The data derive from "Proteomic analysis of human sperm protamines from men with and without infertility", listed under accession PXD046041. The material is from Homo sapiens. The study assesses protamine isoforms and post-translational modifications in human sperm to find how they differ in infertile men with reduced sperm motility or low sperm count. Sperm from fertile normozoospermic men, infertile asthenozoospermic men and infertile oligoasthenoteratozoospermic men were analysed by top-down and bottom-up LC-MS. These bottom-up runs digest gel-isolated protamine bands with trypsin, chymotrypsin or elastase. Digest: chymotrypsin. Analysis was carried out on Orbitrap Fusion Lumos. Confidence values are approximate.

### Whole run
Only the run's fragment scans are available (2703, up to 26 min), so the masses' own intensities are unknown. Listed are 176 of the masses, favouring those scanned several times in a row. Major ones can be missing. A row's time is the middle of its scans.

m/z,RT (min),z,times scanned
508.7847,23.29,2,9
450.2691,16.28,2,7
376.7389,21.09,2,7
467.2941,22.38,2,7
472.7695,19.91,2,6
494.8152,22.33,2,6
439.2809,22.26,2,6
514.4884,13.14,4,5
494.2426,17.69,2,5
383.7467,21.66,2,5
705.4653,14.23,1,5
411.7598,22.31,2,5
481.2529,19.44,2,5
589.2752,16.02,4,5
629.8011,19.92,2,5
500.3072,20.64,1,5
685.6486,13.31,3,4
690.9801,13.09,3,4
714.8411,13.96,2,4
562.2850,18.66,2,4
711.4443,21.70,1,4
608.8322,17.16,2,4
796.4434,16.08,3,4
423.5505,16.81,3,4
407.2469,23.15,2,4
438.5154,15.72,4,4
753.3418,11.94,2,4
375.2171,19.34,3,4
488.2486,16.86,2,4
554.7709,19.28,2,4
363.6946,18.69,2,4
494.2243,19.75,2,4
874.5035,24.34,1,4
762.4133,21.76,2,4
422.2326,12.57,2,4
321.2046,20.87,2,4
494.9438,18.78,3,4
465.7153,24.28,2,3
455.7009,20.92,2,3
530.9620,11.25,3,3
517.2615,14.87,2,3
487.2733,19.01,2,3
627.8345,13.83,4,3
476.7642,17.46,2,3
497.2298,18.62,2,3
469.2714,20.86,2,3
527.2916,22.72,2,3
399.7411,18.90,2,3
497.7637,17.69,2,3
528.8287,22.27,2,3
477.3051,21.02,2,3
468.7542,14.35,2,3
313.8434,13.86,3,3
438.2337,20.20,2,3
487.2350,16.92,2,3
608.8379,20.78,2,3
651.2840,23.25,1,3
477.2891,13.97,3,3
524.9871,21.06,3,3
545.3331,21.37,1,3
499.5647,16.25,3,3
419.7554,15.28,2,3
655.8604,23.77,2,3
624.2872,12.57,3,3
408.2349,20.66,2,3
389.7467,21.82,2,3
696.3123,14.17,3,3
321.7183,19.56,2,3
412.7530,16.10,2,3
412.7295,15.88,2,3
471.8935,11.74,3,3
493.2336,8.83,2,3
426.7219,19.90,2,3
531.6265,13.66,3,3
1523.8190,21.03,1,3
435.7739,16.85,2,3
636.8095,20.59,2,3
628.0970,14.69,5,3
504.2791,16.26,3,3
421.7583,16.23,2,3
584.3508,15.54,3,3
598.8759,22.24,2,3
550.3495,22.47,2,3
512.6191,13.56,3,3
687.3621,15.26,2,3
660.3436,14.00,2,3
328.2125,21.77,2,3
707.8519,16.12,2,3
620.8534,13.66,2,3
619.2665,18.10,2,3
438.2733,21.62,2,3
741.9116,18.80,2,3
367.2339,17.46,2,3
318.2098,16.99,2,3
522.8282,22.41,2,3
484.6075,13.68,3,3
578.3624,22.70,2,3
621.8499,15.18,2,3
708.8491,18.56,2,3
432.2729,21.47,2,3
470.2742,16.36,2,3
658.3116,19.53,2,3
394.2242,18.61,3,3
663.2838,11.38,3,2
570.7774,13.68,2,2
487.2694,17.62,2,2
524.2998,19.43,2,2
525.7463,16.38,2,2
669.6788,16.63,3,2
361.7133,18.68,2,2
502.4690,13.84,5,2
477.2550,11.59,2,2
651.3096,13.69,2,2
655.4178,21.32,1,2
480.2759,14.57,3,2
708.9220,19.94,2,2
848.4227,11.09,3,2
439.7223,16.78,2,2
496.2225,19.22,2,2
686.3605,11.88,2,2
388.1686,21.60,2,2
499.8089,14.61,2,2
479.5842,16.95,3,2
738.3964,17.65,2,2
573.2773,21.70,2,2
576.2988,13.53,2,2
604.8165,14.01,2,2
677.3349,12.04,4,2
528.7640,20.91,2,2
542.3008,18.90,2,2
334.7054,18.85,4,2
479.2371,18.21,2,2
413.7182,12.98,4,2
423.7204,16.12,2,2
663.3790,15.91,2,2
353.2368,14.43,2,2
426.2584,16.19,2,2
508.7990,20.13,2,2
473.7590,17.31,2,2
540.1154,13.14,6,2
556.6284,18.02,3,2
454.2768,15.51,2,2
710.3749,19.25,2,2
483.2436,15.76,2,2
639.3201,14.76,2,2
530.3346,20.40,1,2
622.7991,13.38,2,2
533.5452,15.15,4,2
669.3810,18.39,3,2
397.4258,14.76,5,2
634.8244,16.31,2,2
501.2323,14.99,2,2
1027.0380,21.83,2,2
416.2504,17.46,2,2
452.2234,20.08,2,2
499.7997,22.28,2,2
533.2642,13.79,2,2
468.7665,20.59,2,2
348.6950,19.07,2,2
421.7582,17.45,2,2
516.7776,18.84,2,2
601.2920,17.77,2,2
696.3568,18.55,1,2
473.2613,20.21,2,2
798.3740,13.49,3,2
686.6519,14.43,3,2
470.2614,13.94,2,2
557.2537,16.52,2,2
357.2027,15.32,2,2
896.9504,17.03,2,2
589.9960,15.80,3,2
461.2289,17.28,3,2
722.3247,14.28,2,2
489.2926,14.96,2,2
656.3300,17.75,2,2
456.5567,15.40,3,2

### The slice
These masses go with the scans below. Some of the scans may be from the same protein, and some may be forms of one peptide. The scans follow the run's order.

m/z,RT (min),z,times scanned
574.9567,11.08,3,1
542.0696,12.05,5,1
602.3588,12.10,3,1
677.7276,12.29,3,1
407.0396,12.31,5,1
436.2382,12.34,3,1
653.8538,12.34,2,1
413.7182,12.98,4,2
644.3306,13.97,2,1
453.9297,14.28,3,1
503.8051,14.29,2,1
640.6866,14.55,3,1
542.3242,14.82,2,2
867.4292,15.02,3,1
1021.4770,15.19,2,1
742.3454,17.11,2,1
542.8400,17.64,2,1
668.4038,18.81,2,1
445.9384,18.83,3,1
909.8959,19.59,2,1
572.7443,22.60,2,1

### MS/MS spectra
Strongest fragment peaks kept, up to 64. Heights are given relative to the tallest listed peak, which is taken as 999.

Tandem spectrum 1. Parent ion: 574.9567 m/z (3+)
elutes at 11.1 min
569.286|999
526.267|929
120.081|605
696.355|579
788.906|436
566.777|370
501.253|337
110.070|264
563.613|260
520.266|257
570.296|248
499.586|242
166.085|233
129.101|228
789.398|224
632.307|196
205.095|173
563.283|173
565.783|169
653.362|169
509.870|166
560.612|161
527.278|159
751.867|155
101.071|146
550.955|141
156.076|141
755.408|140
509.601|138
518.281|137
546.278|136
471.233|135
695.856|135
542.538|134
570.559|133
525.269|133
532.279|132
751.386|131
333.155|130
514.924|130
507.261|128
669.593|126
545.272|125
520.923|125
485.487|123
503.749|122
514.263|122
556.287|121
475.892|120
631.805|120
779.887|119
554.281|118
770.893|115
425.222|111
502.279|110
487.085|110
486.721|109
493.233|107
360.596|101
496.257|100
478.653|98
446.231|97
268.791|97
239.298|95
Matched peaks: Q immonium 101.071, H immonium 110.070, F immonium 120.081, y1 166.085, b2 205.095, b3 333.155, y8++ 446.231, y9-H2O++ 501.253, y5-H2O 507.261, y5 525.269, y10-NH3++ 565.783, precursor-NH3+++ 569.286, y11++ 631.805, y6 653.362, y12++ 695.856, y13-NH3++ 751.386, b14-NH3++ 770.893, y14-NH3++ 779.887
Matches:
#1 FGQKDQQHTKSKGSF | 0.99

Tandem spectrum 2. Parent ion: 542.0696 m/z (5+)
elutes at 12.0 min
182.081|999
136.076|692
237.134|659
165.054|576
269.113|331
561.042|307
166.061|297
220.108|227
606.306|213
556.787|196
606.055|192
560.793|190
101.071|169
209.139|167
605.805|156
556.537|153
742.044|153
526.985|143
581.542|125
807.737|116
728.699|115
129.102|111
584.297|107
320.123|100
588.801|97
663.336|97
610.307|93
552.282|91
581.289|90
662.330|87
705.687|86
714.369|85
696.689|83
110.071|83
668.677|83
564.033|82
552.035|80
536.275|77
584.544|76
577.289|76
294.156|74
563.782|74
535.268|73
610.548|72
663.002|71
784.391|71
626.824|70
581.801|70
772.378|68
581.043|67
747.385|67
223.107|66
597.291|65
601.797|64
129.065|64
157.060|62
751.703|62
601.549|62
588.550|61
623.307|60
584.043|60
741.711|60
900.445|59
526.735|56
Matched peaks: Q immonium 101.071, H immonium 110.071, Y immonium 136.076, y1 182.081, a2 209.139, b2 237.134, y2 269.113, b3 294.156, y10-H2O++ 526.735, b14++ 662.330, b23+++ 741.711, b23+++ isotope 742.044, b24+++ 784.391
Matches:
#1 VHGLSKEQASASGAQKGRTQGGSQSSY | 0.90

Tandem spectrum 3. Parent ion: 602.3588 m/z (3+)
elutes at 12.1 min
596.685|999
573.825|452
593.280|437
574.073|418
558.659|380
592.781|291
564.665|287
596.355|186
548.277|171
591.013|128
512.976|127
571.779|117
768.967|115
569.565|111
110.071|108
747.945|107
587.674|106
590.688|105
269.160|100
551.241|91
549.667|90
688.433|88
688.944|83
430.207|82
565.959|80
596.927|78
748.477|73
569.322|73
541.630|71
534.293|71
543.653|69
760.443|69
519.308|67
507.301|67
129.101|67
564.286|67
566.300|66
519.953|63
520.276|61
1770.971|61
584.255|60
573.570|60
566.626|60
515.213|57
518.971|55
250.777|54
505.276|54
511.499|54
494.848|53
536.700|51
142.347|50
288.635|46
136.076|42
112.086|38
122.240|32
Matched peaks: H immonium 110.071, R-NH3 immonium 112.086, y2 269.160, b4 430.207, y13+++ 549.667, precursor-H2O+++ 596.355, precursor-NH3+++ 596.685, y11++ 688.433, y6 748.477, b13-NH3++ 760.443, b13++ 768.967
Matches:
#1 ASRDNKKTRIIPRHL | 0.60

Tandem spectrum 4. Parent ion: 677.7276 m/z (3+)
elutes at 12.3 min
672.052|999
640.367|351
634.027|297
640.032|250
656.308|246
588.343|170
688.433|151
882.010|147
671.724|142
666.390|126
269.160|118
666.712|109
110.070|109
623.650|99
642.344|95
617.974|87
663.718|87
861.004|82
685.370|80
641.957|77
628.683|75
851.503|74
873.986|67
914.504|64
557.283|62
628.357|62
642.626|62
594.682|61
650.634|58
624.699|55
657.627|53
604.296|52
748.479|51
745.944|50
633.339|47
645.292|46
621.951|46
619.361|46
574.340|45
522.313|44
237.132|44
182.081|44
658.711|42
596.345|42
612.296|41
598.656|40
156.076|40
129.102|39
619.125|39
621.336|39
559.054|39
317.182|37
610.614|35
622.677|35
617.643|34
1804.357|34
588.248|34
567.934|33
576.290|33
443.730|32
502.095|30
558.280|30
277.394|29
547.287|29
Matched peaks: H immonium 110.070, y2 269.160, y4 522.313, b12-H2O++ 633.339, b12++ 642.344, b7 656.308, precursor-H2O+++ 671.724, precursor-NH3+++ 672.052, y11++ 688.433, y12++ 745.944, y6 748.479, b16++ 882.010
Matches:
#1 AGNAARDNKKTRIIPRHL | 0.90

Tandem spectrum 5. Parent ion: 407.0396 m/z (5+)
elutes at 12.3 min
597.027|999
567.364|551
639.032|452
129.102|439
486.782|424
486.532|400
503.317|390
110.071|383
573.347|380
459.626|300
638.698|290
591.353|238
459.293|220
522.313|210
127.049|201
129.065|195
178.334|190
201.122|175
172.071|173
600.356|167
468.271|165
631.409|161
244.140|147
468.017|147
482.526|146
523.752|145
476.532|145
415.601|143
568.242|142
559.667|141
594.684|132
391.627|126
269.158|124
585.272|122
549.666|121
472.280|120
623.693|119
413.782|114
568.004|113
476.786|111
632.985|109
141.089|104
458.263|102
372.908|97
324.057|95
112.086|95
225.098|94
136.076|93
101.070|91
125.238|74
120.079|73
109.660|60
Matched peaks: a2 101.070, H immonium 110.071, R-NH3 immonium 112.086, b2 129.065, b3-H2O 225.098, y2 269.158, y11+++ 459.293, y11+++ isotope 459.626, y8++ 503.317, y4 522.313, y13+++ 549.666, y9++ 567.364, y14+++ 573.347, y15+++ 597.027, y10++ 631.409
Matches:
#1 AGNAARDNKKTRIIPRHL | 0.99

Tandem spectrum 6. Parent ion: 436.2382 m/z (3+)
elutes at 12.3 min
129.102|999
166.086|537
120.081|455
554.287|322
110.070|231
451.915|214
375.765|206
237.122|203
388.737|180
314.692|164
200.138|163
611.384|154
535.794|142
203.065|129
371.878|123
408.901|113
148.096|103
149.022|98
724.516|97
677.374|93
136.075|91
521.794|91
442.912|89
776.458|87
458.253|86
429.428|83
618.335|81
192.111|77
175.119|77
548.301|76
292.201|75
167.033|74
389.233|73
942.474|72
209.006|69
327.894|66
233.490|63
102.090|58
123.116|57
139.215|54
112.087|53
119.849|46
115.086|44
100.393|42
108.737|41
Matched peaks: F immonium 120.081, y1 166.086, b2 200.138, y2 237.122, y7++ 388.737, b10++ 535.794, y10++ 554.287, PKKSVA internal 611.384, y11++ 618.335, y7 776.458
Matches:
#1 AKSDEPKKSVAF | 0.90

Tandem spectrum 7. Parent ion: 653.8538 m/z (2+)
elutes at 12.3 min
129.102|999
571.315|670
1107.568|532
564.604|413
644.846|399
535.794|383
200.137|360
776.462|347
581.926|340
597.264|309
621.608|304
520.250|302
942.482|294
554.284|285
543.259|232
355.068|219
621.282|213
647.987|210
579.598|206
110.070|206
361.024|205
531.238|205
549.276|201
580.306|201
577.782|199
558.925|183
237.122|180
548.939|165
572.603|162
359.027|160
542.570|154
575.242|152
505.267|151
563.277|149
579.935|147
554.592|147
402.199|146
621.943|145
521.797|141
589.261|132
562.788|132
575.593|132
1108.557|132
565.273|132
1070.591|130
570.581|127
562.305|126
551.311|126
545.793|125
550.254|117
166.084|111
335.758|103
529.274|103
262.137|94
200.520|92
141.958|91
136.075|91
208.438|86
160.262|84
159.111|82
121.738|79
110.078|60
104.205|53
Same neutral mass as scan 6, in a different charge state and at about the same time. The peaks in common include scan 6's b2, b10++, y1, y2, y7 and y10++.
Matched peaks: y1 166.084, b2 200.137, y2 237.122, b4 402.199, b5 531.238, b10++ 535.794, y5 551.311, y10++ 554.284, b11-H2O++ 562.305, b11-NH3++ 562.788, b11++ 571.315, precursor-H2O++ 644.846, y7 776.462, b10 1070.591, y10 1107.568
Matches:
#1 AKSDEPKKSVAF | 0.99

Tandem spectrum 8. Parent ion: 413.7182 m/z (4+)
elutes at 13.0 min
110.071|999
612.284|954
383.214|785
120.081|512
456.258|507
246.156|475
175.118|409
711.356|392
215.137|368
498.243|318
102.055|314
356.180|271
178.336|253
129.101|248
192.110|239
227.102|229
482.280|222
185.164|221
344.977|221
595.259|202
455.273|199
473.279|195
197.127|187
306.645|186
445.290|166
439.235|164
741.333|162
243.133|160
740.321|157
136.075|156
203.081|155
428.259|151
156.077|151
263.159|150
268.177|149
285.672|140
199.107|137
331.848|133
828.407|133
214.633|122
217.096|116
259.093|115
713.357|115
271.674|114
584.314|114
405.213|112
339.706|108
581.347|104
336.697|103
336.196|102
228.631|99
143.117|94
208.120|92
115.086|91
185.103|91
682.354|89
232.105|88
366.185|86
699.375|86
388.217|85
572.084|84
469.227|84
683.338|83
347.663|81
Matched peaks: E immonium 102.055, H immonium 110.071, y1 175.118, y3++ 192.110, PE-CO internal 199.107, EL-CO internal 215.137, PE internal 227.102, b4-NH3++ 228.631, EL internal 243.133, y2 246.156, EE internal 259.093, b2-NH3 268.177, b5++ 285.672, y5++ 306.645, y6-NH3++ 347.663, y6++ 356.180, y3-NH3 366.185, y3 383.214, a4 445.290, b4-H2O 455.273, b4-NH3 456.258, PEEL internal 469.227, b4 473.279, y4 498.243, y5-NH3 595.259, y5 612.284, b6-NH3 682.354, b6 699.375, y6 711.356, b7 828.407
Matches:
#1 KRTSPEELVNDHAR | 0.99

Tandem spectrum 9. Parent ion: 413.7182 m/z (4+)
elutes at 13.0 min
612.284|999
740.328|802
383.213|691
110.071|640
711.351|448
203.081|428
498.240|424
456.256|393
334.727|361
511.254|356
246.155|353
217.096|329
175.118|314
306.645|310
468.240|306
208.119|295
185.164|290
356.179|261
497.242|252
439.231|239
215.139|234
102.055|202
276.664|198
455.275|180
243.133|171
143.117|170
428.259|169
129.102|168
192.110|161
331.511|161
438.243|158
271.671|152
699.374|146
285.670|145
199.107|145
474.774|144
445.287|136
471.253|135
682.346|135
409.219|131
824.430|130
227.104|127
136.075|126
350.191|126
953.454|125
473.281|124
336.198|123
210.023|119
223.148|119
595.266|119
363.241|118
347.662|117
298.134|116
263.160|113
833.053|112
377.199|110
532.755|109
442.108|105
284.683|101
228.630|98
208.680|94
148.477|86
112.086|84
Same precursor as scan 8 and at about the same time. Recurring here: that scan's y2, y3, y3++, y4, y5, y5++, y6 and y6++.
Matched peaks: E immonium 102.055, H immonium 110.071, R-NH3 immonium 112.086, y1 175.118, y3++ 192.110, PE-CO internal 199.107, EL-CO internal 215.139, PE internal 227.104, b4-NH3++ 228.630, EL internal 243.133, y2 246.155, b5-H2O++ 276.664, b5++ 285.670, y5-NH3++ 298.134, y5++ 306.645, y6-NH3++ 347.662, b6++ 350.191, y6++ 356.179, y3 383.213, precursor-H2O++++ 409.219, a4 445.287, b4-H2O 455.275, b4-NH3 456.256, y8-H2O++ 468.240, b8++ 471.253, b4 473.281, y4 498.240, y9-H2O++ 532.755, y5 612.284, b6-NH3 682.346, b6 699.374, y6 711.351, y7 824.430
Matches:
#1 KRTSPEELVNDHAR | 0.99

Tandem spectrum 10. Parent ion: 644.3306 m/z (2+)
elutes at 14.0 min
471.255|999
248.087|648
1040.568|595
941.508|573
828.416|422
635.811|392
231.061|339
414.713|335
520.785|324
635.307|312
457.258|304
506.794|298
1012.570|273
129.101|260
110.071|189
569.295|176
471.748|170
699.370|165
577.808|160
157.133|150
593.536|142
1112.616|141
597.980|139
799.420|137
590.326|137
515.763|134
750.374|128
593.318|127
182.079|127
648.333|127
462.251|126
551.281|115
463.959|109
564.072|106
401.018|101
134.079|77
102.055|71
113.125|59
Compared with scan 8, the neutral mass is about 364.20 Da lighter. Recurring here: that scan's b6 and b7. Moved by the same mass: scan 8's y5 to 248.087 (y2 here).
Matched peaks: E immonium 102.055, y2-NH3 231.061, y2 248.087, b7++ 414.713, b8-H2O++ 462.251, b8++ 471.255, b9++ 520.785, b10-NH3++ 569.295, b10++ 577.808, precursor-NH3++ 635.811, b6 699.370, b7 828.416, b8 941.508, a9 1012.570, b9 1040.568
Matches:
#1 KRTSPEELVND | 0.99

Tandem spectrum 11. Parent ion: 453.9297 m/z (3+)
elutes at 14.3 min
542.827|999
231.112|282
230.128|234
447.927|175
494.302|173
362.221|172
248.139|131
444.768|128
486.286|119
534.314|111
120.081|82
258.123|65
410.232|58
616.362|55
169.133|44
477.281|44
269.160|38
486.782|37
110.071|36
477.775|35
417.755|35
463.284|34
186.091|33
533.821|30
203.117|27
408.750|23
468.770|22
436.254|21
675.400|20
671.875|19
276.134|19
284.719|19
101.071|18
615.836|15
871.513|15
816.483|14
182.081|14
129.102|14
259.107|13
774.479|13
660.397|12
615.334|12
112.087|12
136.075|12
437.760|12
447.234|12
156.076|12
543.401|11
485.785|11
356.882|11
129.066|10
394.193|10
Matched peaks: a1 101.071, H immonium 110.071, R-NH3 immonium 112.087, F immonium 120.081, a2 248.139, b2-H2O 258.123, b2-NH3 259.107, y2 269.160, b2 276.134, y9+++ 362.221, y7-NH3++ 436.254, y7++ 444.768, precursor-H2O+++ 447.927, y8-NH3++ 485.785, y8++ 494.302, y9-NH3++ 534.314, y9++ 542.827, y10++ 616.362, PVGRIH internal 660.397, y5 675.400
Matches:
#1 QFPVGRIHRHL | 0.99

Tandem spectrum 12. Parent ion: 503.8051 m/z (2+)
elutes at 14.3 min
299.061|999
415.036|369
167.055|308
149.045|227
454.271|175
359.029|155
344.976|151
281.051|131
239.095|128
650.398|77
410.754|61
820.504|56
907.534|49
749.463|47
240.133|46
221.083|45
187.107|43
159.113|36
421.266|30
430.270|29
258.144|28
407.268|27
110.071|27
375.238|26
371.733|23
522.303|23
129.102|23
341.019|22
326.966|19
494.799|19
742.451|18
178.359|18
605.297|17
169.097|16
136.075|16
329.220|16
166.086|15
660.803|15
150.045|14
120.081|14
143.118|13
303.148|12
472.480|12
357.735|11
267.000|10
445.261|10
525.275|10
Matched peaks: F immonium 120.081, a2 159.113, y1 166.086, b2-H2O 169.097, b2 187.107, b3-H2O 240.133, b3 258.144, b7++ 371.733, y6++ 375.238, y7++ 410.754, b8++ 421.266, y8-H2O++ 445.261, y8++ 454.271, precursor-H2O++ 494.799, y4 522.303, y5 650.398, b7 742.451, y6 749.463, y7 820.504, y8 907.534
Matches:
#1 VSAVKRTVF | 0.99

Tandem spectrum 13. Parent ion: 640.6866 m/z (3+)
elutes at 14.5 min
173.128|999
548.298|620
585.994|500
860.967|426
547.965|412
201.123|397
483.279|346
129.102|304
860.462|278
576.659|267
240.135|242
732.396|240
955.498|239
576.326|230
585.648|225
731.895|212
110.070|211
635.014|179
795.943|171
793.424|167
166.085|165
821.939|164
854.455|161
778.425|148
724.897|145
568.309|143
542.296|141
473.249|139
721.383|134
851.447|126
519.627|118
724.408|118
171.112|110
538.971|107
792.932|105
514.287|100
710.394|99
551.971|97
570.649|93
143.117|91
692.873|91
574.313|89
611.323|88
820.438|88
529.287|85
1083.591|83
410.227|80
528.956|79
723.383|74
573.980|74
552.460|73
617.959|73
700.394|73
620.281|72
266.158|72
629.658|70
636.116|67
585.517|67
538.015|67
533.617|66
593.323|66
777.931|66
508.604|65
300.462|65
Matched peaks: H immonium 110.070, y1 166.085, a2 173.128, b2 201.123, b8-H2O++ 410.227, y4 473.249, b9++ 483.279, y10++ 542.296, y16+++ 573.980, y16+++ isotope 574.313, precursor-NH3+++ 635.014, b7 700.394, y14-NH3++ 723.383, b14++ 724.408, y14++ 731.895, y14++ isotope 732.396, b15++ 792.932, y15++ 795.943, b8-NH3 820.438, y8 854.455, y16++ 860.462, y16++ isotope 860.967, y9 955.498, y10 1083.591
Matches:
#1 TVEKGGKHKTGPNLHGLF | 0.99

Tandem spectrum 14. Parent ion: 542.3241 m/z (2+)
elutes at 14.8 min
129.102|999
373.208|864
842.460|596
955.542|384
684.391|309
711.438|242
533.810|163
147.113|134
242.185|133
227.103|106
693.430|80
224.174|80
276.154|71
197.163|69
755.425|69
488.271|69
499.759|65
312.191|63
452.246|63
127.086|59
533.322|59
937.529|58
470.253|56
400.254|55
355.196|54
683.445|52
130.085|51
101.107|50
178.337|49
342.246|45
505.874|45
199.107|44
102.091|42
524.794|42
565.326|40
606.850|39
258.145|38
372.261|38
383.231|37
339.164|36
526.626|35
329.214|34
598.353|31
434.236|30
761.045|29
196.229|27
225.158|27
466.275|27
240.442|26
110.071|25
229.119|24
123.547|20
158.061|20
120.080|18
Matched peaks: a1 101.107, y1-H2O 129.102, y1-NH3 130.085, y1 147.113, PT internal 199.107, b2-H2O 224.174, b2-NH3 225.158, PE internal 227.103, b2 242.185, y2-H2O 258.145, y2 276.154, b3-NH3 312.191, b3 329.214, y3-H2O 355.196, a4 372.261, y3 373.208, b4-NH3 383.231, b4 400.254, precursor-H2O++ 533.322, precursor-NH3++ 533.810, b6 598.353, a7 683.445, y6 684.391, b7-H2O 693.430, b7 711.438, y7 755.425, y8 842.460, b9 937.529, y9 955.542
Matches:
#1 KLSAPTIPEK | 0.99

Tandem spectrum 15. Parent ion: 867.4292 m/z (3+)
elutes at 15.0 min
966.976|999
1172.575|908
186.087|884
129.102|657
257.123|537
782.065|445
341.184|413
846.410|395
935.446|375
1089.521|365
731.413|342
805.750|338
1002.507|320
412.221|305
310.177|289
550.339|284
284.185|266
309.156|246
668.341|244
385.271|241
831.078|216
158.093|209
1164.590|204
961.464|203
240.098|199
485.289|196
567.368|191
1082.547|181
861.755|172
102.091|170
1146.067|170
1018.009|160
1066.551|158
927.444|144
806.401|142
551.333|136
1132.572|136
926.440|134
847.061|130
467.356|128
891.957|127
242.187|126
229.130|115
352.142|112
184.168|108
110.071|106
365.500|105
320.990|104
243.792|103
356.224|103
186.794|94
Matched peaks: a2 158.093, b2 186.087, a3 229.130, b3-NH3 240.098, LK internal 242.187, b3 257.123, PPN internal 309.156, y2 310.177, PDK internal 341.184, APDK internal 412.221, PPNLK internal 550.339, b7 668.341, y6 731.413, y23+++ 782.065, y16++ 846.410, precursor-NH3+++ 861.755, b20-H2O++ 926.440, b20++ 935.446, y19++ 966.976, y20++ 1002.507, y21++ 1066.551, b23++ 1089.521, b24++ 1146.067, y23++ 1172.575
Matches:
#1 NAAPDKAPGSGDRVSGSSQSPPNLKY | 0.90

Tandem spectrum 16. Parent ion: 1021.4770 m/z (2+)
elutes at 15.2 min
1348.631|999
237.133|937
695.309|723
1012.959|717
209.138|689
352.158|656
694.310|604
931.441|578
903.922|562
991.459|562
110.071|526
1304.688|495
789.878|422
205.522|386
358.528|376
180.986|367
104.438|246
Matched peaks: H immonium 110.071, a2 209.138, b2 237.133, b3 352.158, b6 694.310, b11++ 695.309, precursor-NH3++ 1012.959, y10 1348.631
Matches:
#1 HVDINDHDWTRKSQQY | 0.85

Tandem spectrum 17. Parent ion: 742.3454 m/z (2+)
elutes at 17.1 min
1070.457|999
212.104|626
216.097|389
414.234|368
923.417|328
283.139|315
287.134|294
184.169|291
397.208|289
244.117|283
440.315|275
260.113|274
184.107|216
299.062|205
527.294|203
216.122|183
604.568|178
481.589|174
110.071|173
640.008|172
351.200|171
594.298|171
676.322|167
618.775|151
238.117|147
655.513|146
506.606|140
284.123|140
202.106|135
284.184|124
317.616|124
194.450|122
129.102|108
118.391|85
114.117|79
Matched peaks: H immonium 110.071, b2 216.097, PNA internal 283.139, b3 287.134, y4-NH3 397.208, y4 414.234, b6 594.298, b9 923.417, b10 1070.457
Matches:
#1 TNAVAHVDDM[Oxidation]PNAL | 0.90

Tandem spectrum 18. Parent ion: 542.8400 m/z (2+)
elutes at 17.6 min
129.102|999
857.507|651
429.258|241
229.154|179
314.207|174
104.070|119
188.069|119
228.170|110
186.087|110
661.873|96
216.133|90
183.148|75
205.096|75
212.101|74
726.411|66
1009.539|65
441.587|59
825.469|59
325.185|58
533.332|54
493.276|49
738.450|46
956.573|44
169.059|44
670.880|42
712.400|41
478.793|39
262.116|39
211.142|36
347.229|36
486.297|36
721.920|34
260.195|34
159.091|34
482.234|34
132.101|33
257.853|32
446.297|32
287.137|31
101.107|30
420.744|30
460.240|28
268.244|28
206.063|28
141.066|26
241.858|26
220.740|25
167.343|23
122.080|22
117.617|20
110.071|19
Matched peaks: a1 101.107, y1 132.101, b2-NH3 211.142, b2 228.170, y2 260.195, PNL internal 325.185, y3 347.229, y8-NH3++ 420.744, y8++ 429.258, y4 446.297, y9++ 478.793, y5 533.332, b7 738.450, b8 825.469, y8 857.507, y9 956.573
Matches:
#1 KVPNLSVSKL | 0.99

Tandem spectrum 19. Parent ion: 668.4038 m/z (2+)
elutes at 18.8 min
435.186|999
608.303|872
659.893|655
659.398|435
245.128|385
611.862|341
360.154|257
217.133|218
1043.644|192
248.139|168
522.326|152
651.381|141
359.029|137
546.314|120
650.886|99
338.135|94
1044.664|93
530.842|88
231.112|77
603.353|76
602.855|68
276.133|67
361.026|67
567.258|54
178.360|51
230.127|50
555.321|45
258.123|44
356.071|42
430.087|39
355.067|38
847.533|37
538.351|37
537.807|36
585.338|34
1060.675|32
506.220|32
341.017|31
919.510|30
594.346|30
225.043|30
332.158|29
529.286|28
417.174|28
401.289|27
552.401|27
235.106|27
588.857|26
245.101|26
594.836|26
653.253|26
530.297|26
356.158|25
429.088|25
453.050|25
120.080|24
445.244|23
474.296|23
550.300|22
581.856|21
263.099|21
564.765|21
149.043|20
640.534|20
Matched peaks: F immonium 120.080, a2 248.139, b2-H2O 258.123, b2 276.133, b3-NH3 356.158, y3 401.289, y9-NH3++ 522.326, b5 529.286, y9++ 530.842, b9-NH3++ 537.807, y4 538.351, b9++ 546.314, b10-NH3++ 594.346, b10++ 602.855, b10++ isotope 603.353, precursor-H2O++ 659.398, precursor-NH3++ 659.893, y7-NH3 847.533, y9-NH3 1043.644, y9 1060.675
Matches:
#1 QFPVGRIHRLL | 0.99

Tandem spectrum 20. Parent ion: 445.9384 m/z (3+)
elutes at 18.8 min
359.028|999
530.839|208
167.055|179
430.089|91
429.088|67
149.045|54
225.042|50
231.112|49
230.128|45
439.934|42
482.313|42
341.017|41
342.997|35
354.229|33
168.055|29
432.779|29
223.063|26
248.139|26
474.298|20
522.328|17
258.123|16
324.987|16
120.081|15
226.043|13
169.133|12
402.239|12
Matched peaks: F immonium 120.081, a2 248.139, b2-H2O 258.123, y9+++ 354.229, y7++ 432.779, precursor-H2O+++ 439.934, y8++ 482.313, y9-NH3++ 522.328, y9++ 530.839
Matches:
#1 QFPVGRIHRLL | 0.90

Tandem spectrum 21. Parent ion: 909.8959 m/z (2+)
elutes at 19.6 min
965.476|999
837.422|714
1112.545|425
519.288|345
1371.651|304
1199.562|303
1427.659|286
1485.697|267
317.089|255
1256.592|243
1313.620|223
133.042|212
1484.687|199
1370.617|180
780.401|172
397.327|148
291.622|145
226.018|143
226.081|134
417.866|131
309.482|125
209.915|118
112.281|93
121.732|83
Matched peaks: C(cam) immonium 133.042, b3-H2O 317.089, y5 519.288, y8 780.401, y9 837.422, y11 965.476, y12 1112.545, y13 1199.562, y14 1256.592, y15 1313.620, y17 1427.659, y18 1484.687, y18 isotope 1485.697
Matches:
#1 SSC[Carbamidomethyl]GGGGGSFGAGGGFGSRSL | 0.99

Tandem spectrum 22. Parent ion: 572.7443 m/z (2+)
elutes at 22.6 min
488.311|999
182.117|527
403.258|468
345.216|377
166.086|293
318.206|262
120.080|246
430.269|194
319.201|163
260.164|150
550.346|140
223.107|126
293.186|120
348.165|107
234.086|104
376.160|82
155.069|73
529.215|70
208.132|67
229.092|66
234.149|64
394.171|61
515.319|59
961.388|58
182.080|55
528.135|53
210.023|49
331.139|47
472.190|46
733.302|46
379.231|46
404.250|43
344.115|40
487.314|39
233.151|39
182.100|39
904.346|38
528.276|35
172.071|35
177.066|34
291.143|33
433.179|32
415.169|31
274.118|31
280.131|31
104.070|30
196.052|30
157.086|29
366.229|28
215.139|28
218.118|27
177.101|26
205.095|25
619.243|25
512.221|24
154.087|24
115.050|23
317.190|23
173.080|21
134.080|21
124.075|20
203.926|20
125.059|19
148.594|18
Matched peaks: b2 115.050, F immonium 120.080, y1 166.086, b3 172.071, y2-H2O 205.095, y2 223.107, b4 229.092, y3 280.131, a5 348.165, b5 376.160, y5 394.171, b6-H2O 415.169, b6 433.179, b7-H2O 472.190, b8-H2O 529.215, b10-H2O 733.302, b14-H2O 961.388
Matches:
#1 GGGGFGGGGFGGGGF | 0.98

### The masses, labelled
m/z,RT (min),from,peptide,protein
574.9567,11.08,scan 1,FGQKDQQHTKSKGSF,SEMG2
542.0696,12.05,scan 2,VHGLSKEQASASGAQKGRTQGGSQSSY,SEMG2
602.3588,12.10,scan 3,ASRDNKKTRIIPRHL (uncertain),"H2AC1, if the peptide is right"
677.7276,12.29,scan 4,AGNAARDNKKTRIIPRHL,H2AX (or a close relative)
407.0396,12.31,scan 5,AGNAARDNKKTRIIPRHL,H2AX (or a close relative)
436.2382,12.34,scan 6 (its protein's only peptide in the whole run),AKSDEPKKSVAF,H1-0 (rests on one peptide)
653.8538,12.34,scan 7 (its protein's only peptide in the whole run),AKSDEPKKSVAF,H1-0 (rests on one peptide)
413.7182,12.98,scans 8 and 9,KRTSPEELVNDHAR,SPANXC (or a close relative)
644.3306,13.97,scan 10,KRTSPEELVND,SPANXC (or a close relative)
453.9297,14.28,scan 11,QFPVGRIHRHL,H2AZ1 (or a close relative)
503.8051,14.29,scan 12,VSAVKRTVF,AKAP3
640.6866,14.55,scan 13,TVEKGGKHKTGPNLHGLF,CYCS
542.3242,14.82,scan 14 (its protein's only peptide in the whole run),KLSAPTIPEK,SPATA32 (rests on one peptide)
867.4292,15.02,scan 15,NAAPDKAPGSGDRVSGSSQSPPNLKY,AKAP3
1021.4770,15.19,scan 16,HVDINDHDWTRKSQQY,SEMG2
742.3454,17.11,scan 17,TNAVAHVDDM[Oxidation]PNAL,HBA1 (or a close relative)
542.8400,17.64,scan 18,KVPNLSVSKL,H1-6
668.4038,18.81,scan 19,QFPVGRIHRLL,H2AC1
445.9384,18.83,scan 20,QFPVGRIHRLL,H2AC1
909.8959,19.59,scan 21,SSC[Carbamidomethyl]GGGGGSFGAGGGFGSRSL,"KRT1 (or a close relative), a contaminant"
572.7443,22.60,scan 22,GGGGFGGGGFGGGGF,"KRT1 (or a close relative), a contaminant"

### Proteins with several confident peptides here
- Scans 1, 2 and 16: 3 peptides of Semenogelin-2 (SEMG2, Q02383). These scans cover residues 49-63, 70-85 and 168-194 of its 582 residues.
- Scans 8, 9 and 10: 2 peptides of Sperm protein associated with the nucleus on the X chromosome C (SPANXC, Q9NY87). These scans cover residues 60-73 of its 97 residues. Each could also come from a close relative.
- Scans 12 and 15: 2 peptides of A-kinase anchor protein 3 (AKAP3, O75969). These scans cover residues 189-214 and 355-363 of its 853 residues.
- Scans 21 and 22: 2 peptides of Keratin, type II cytoskeletal 1 (KRT1, P04264), a common contaminant. These scans cover residues 47-67 and 95-109 of its 644 residues.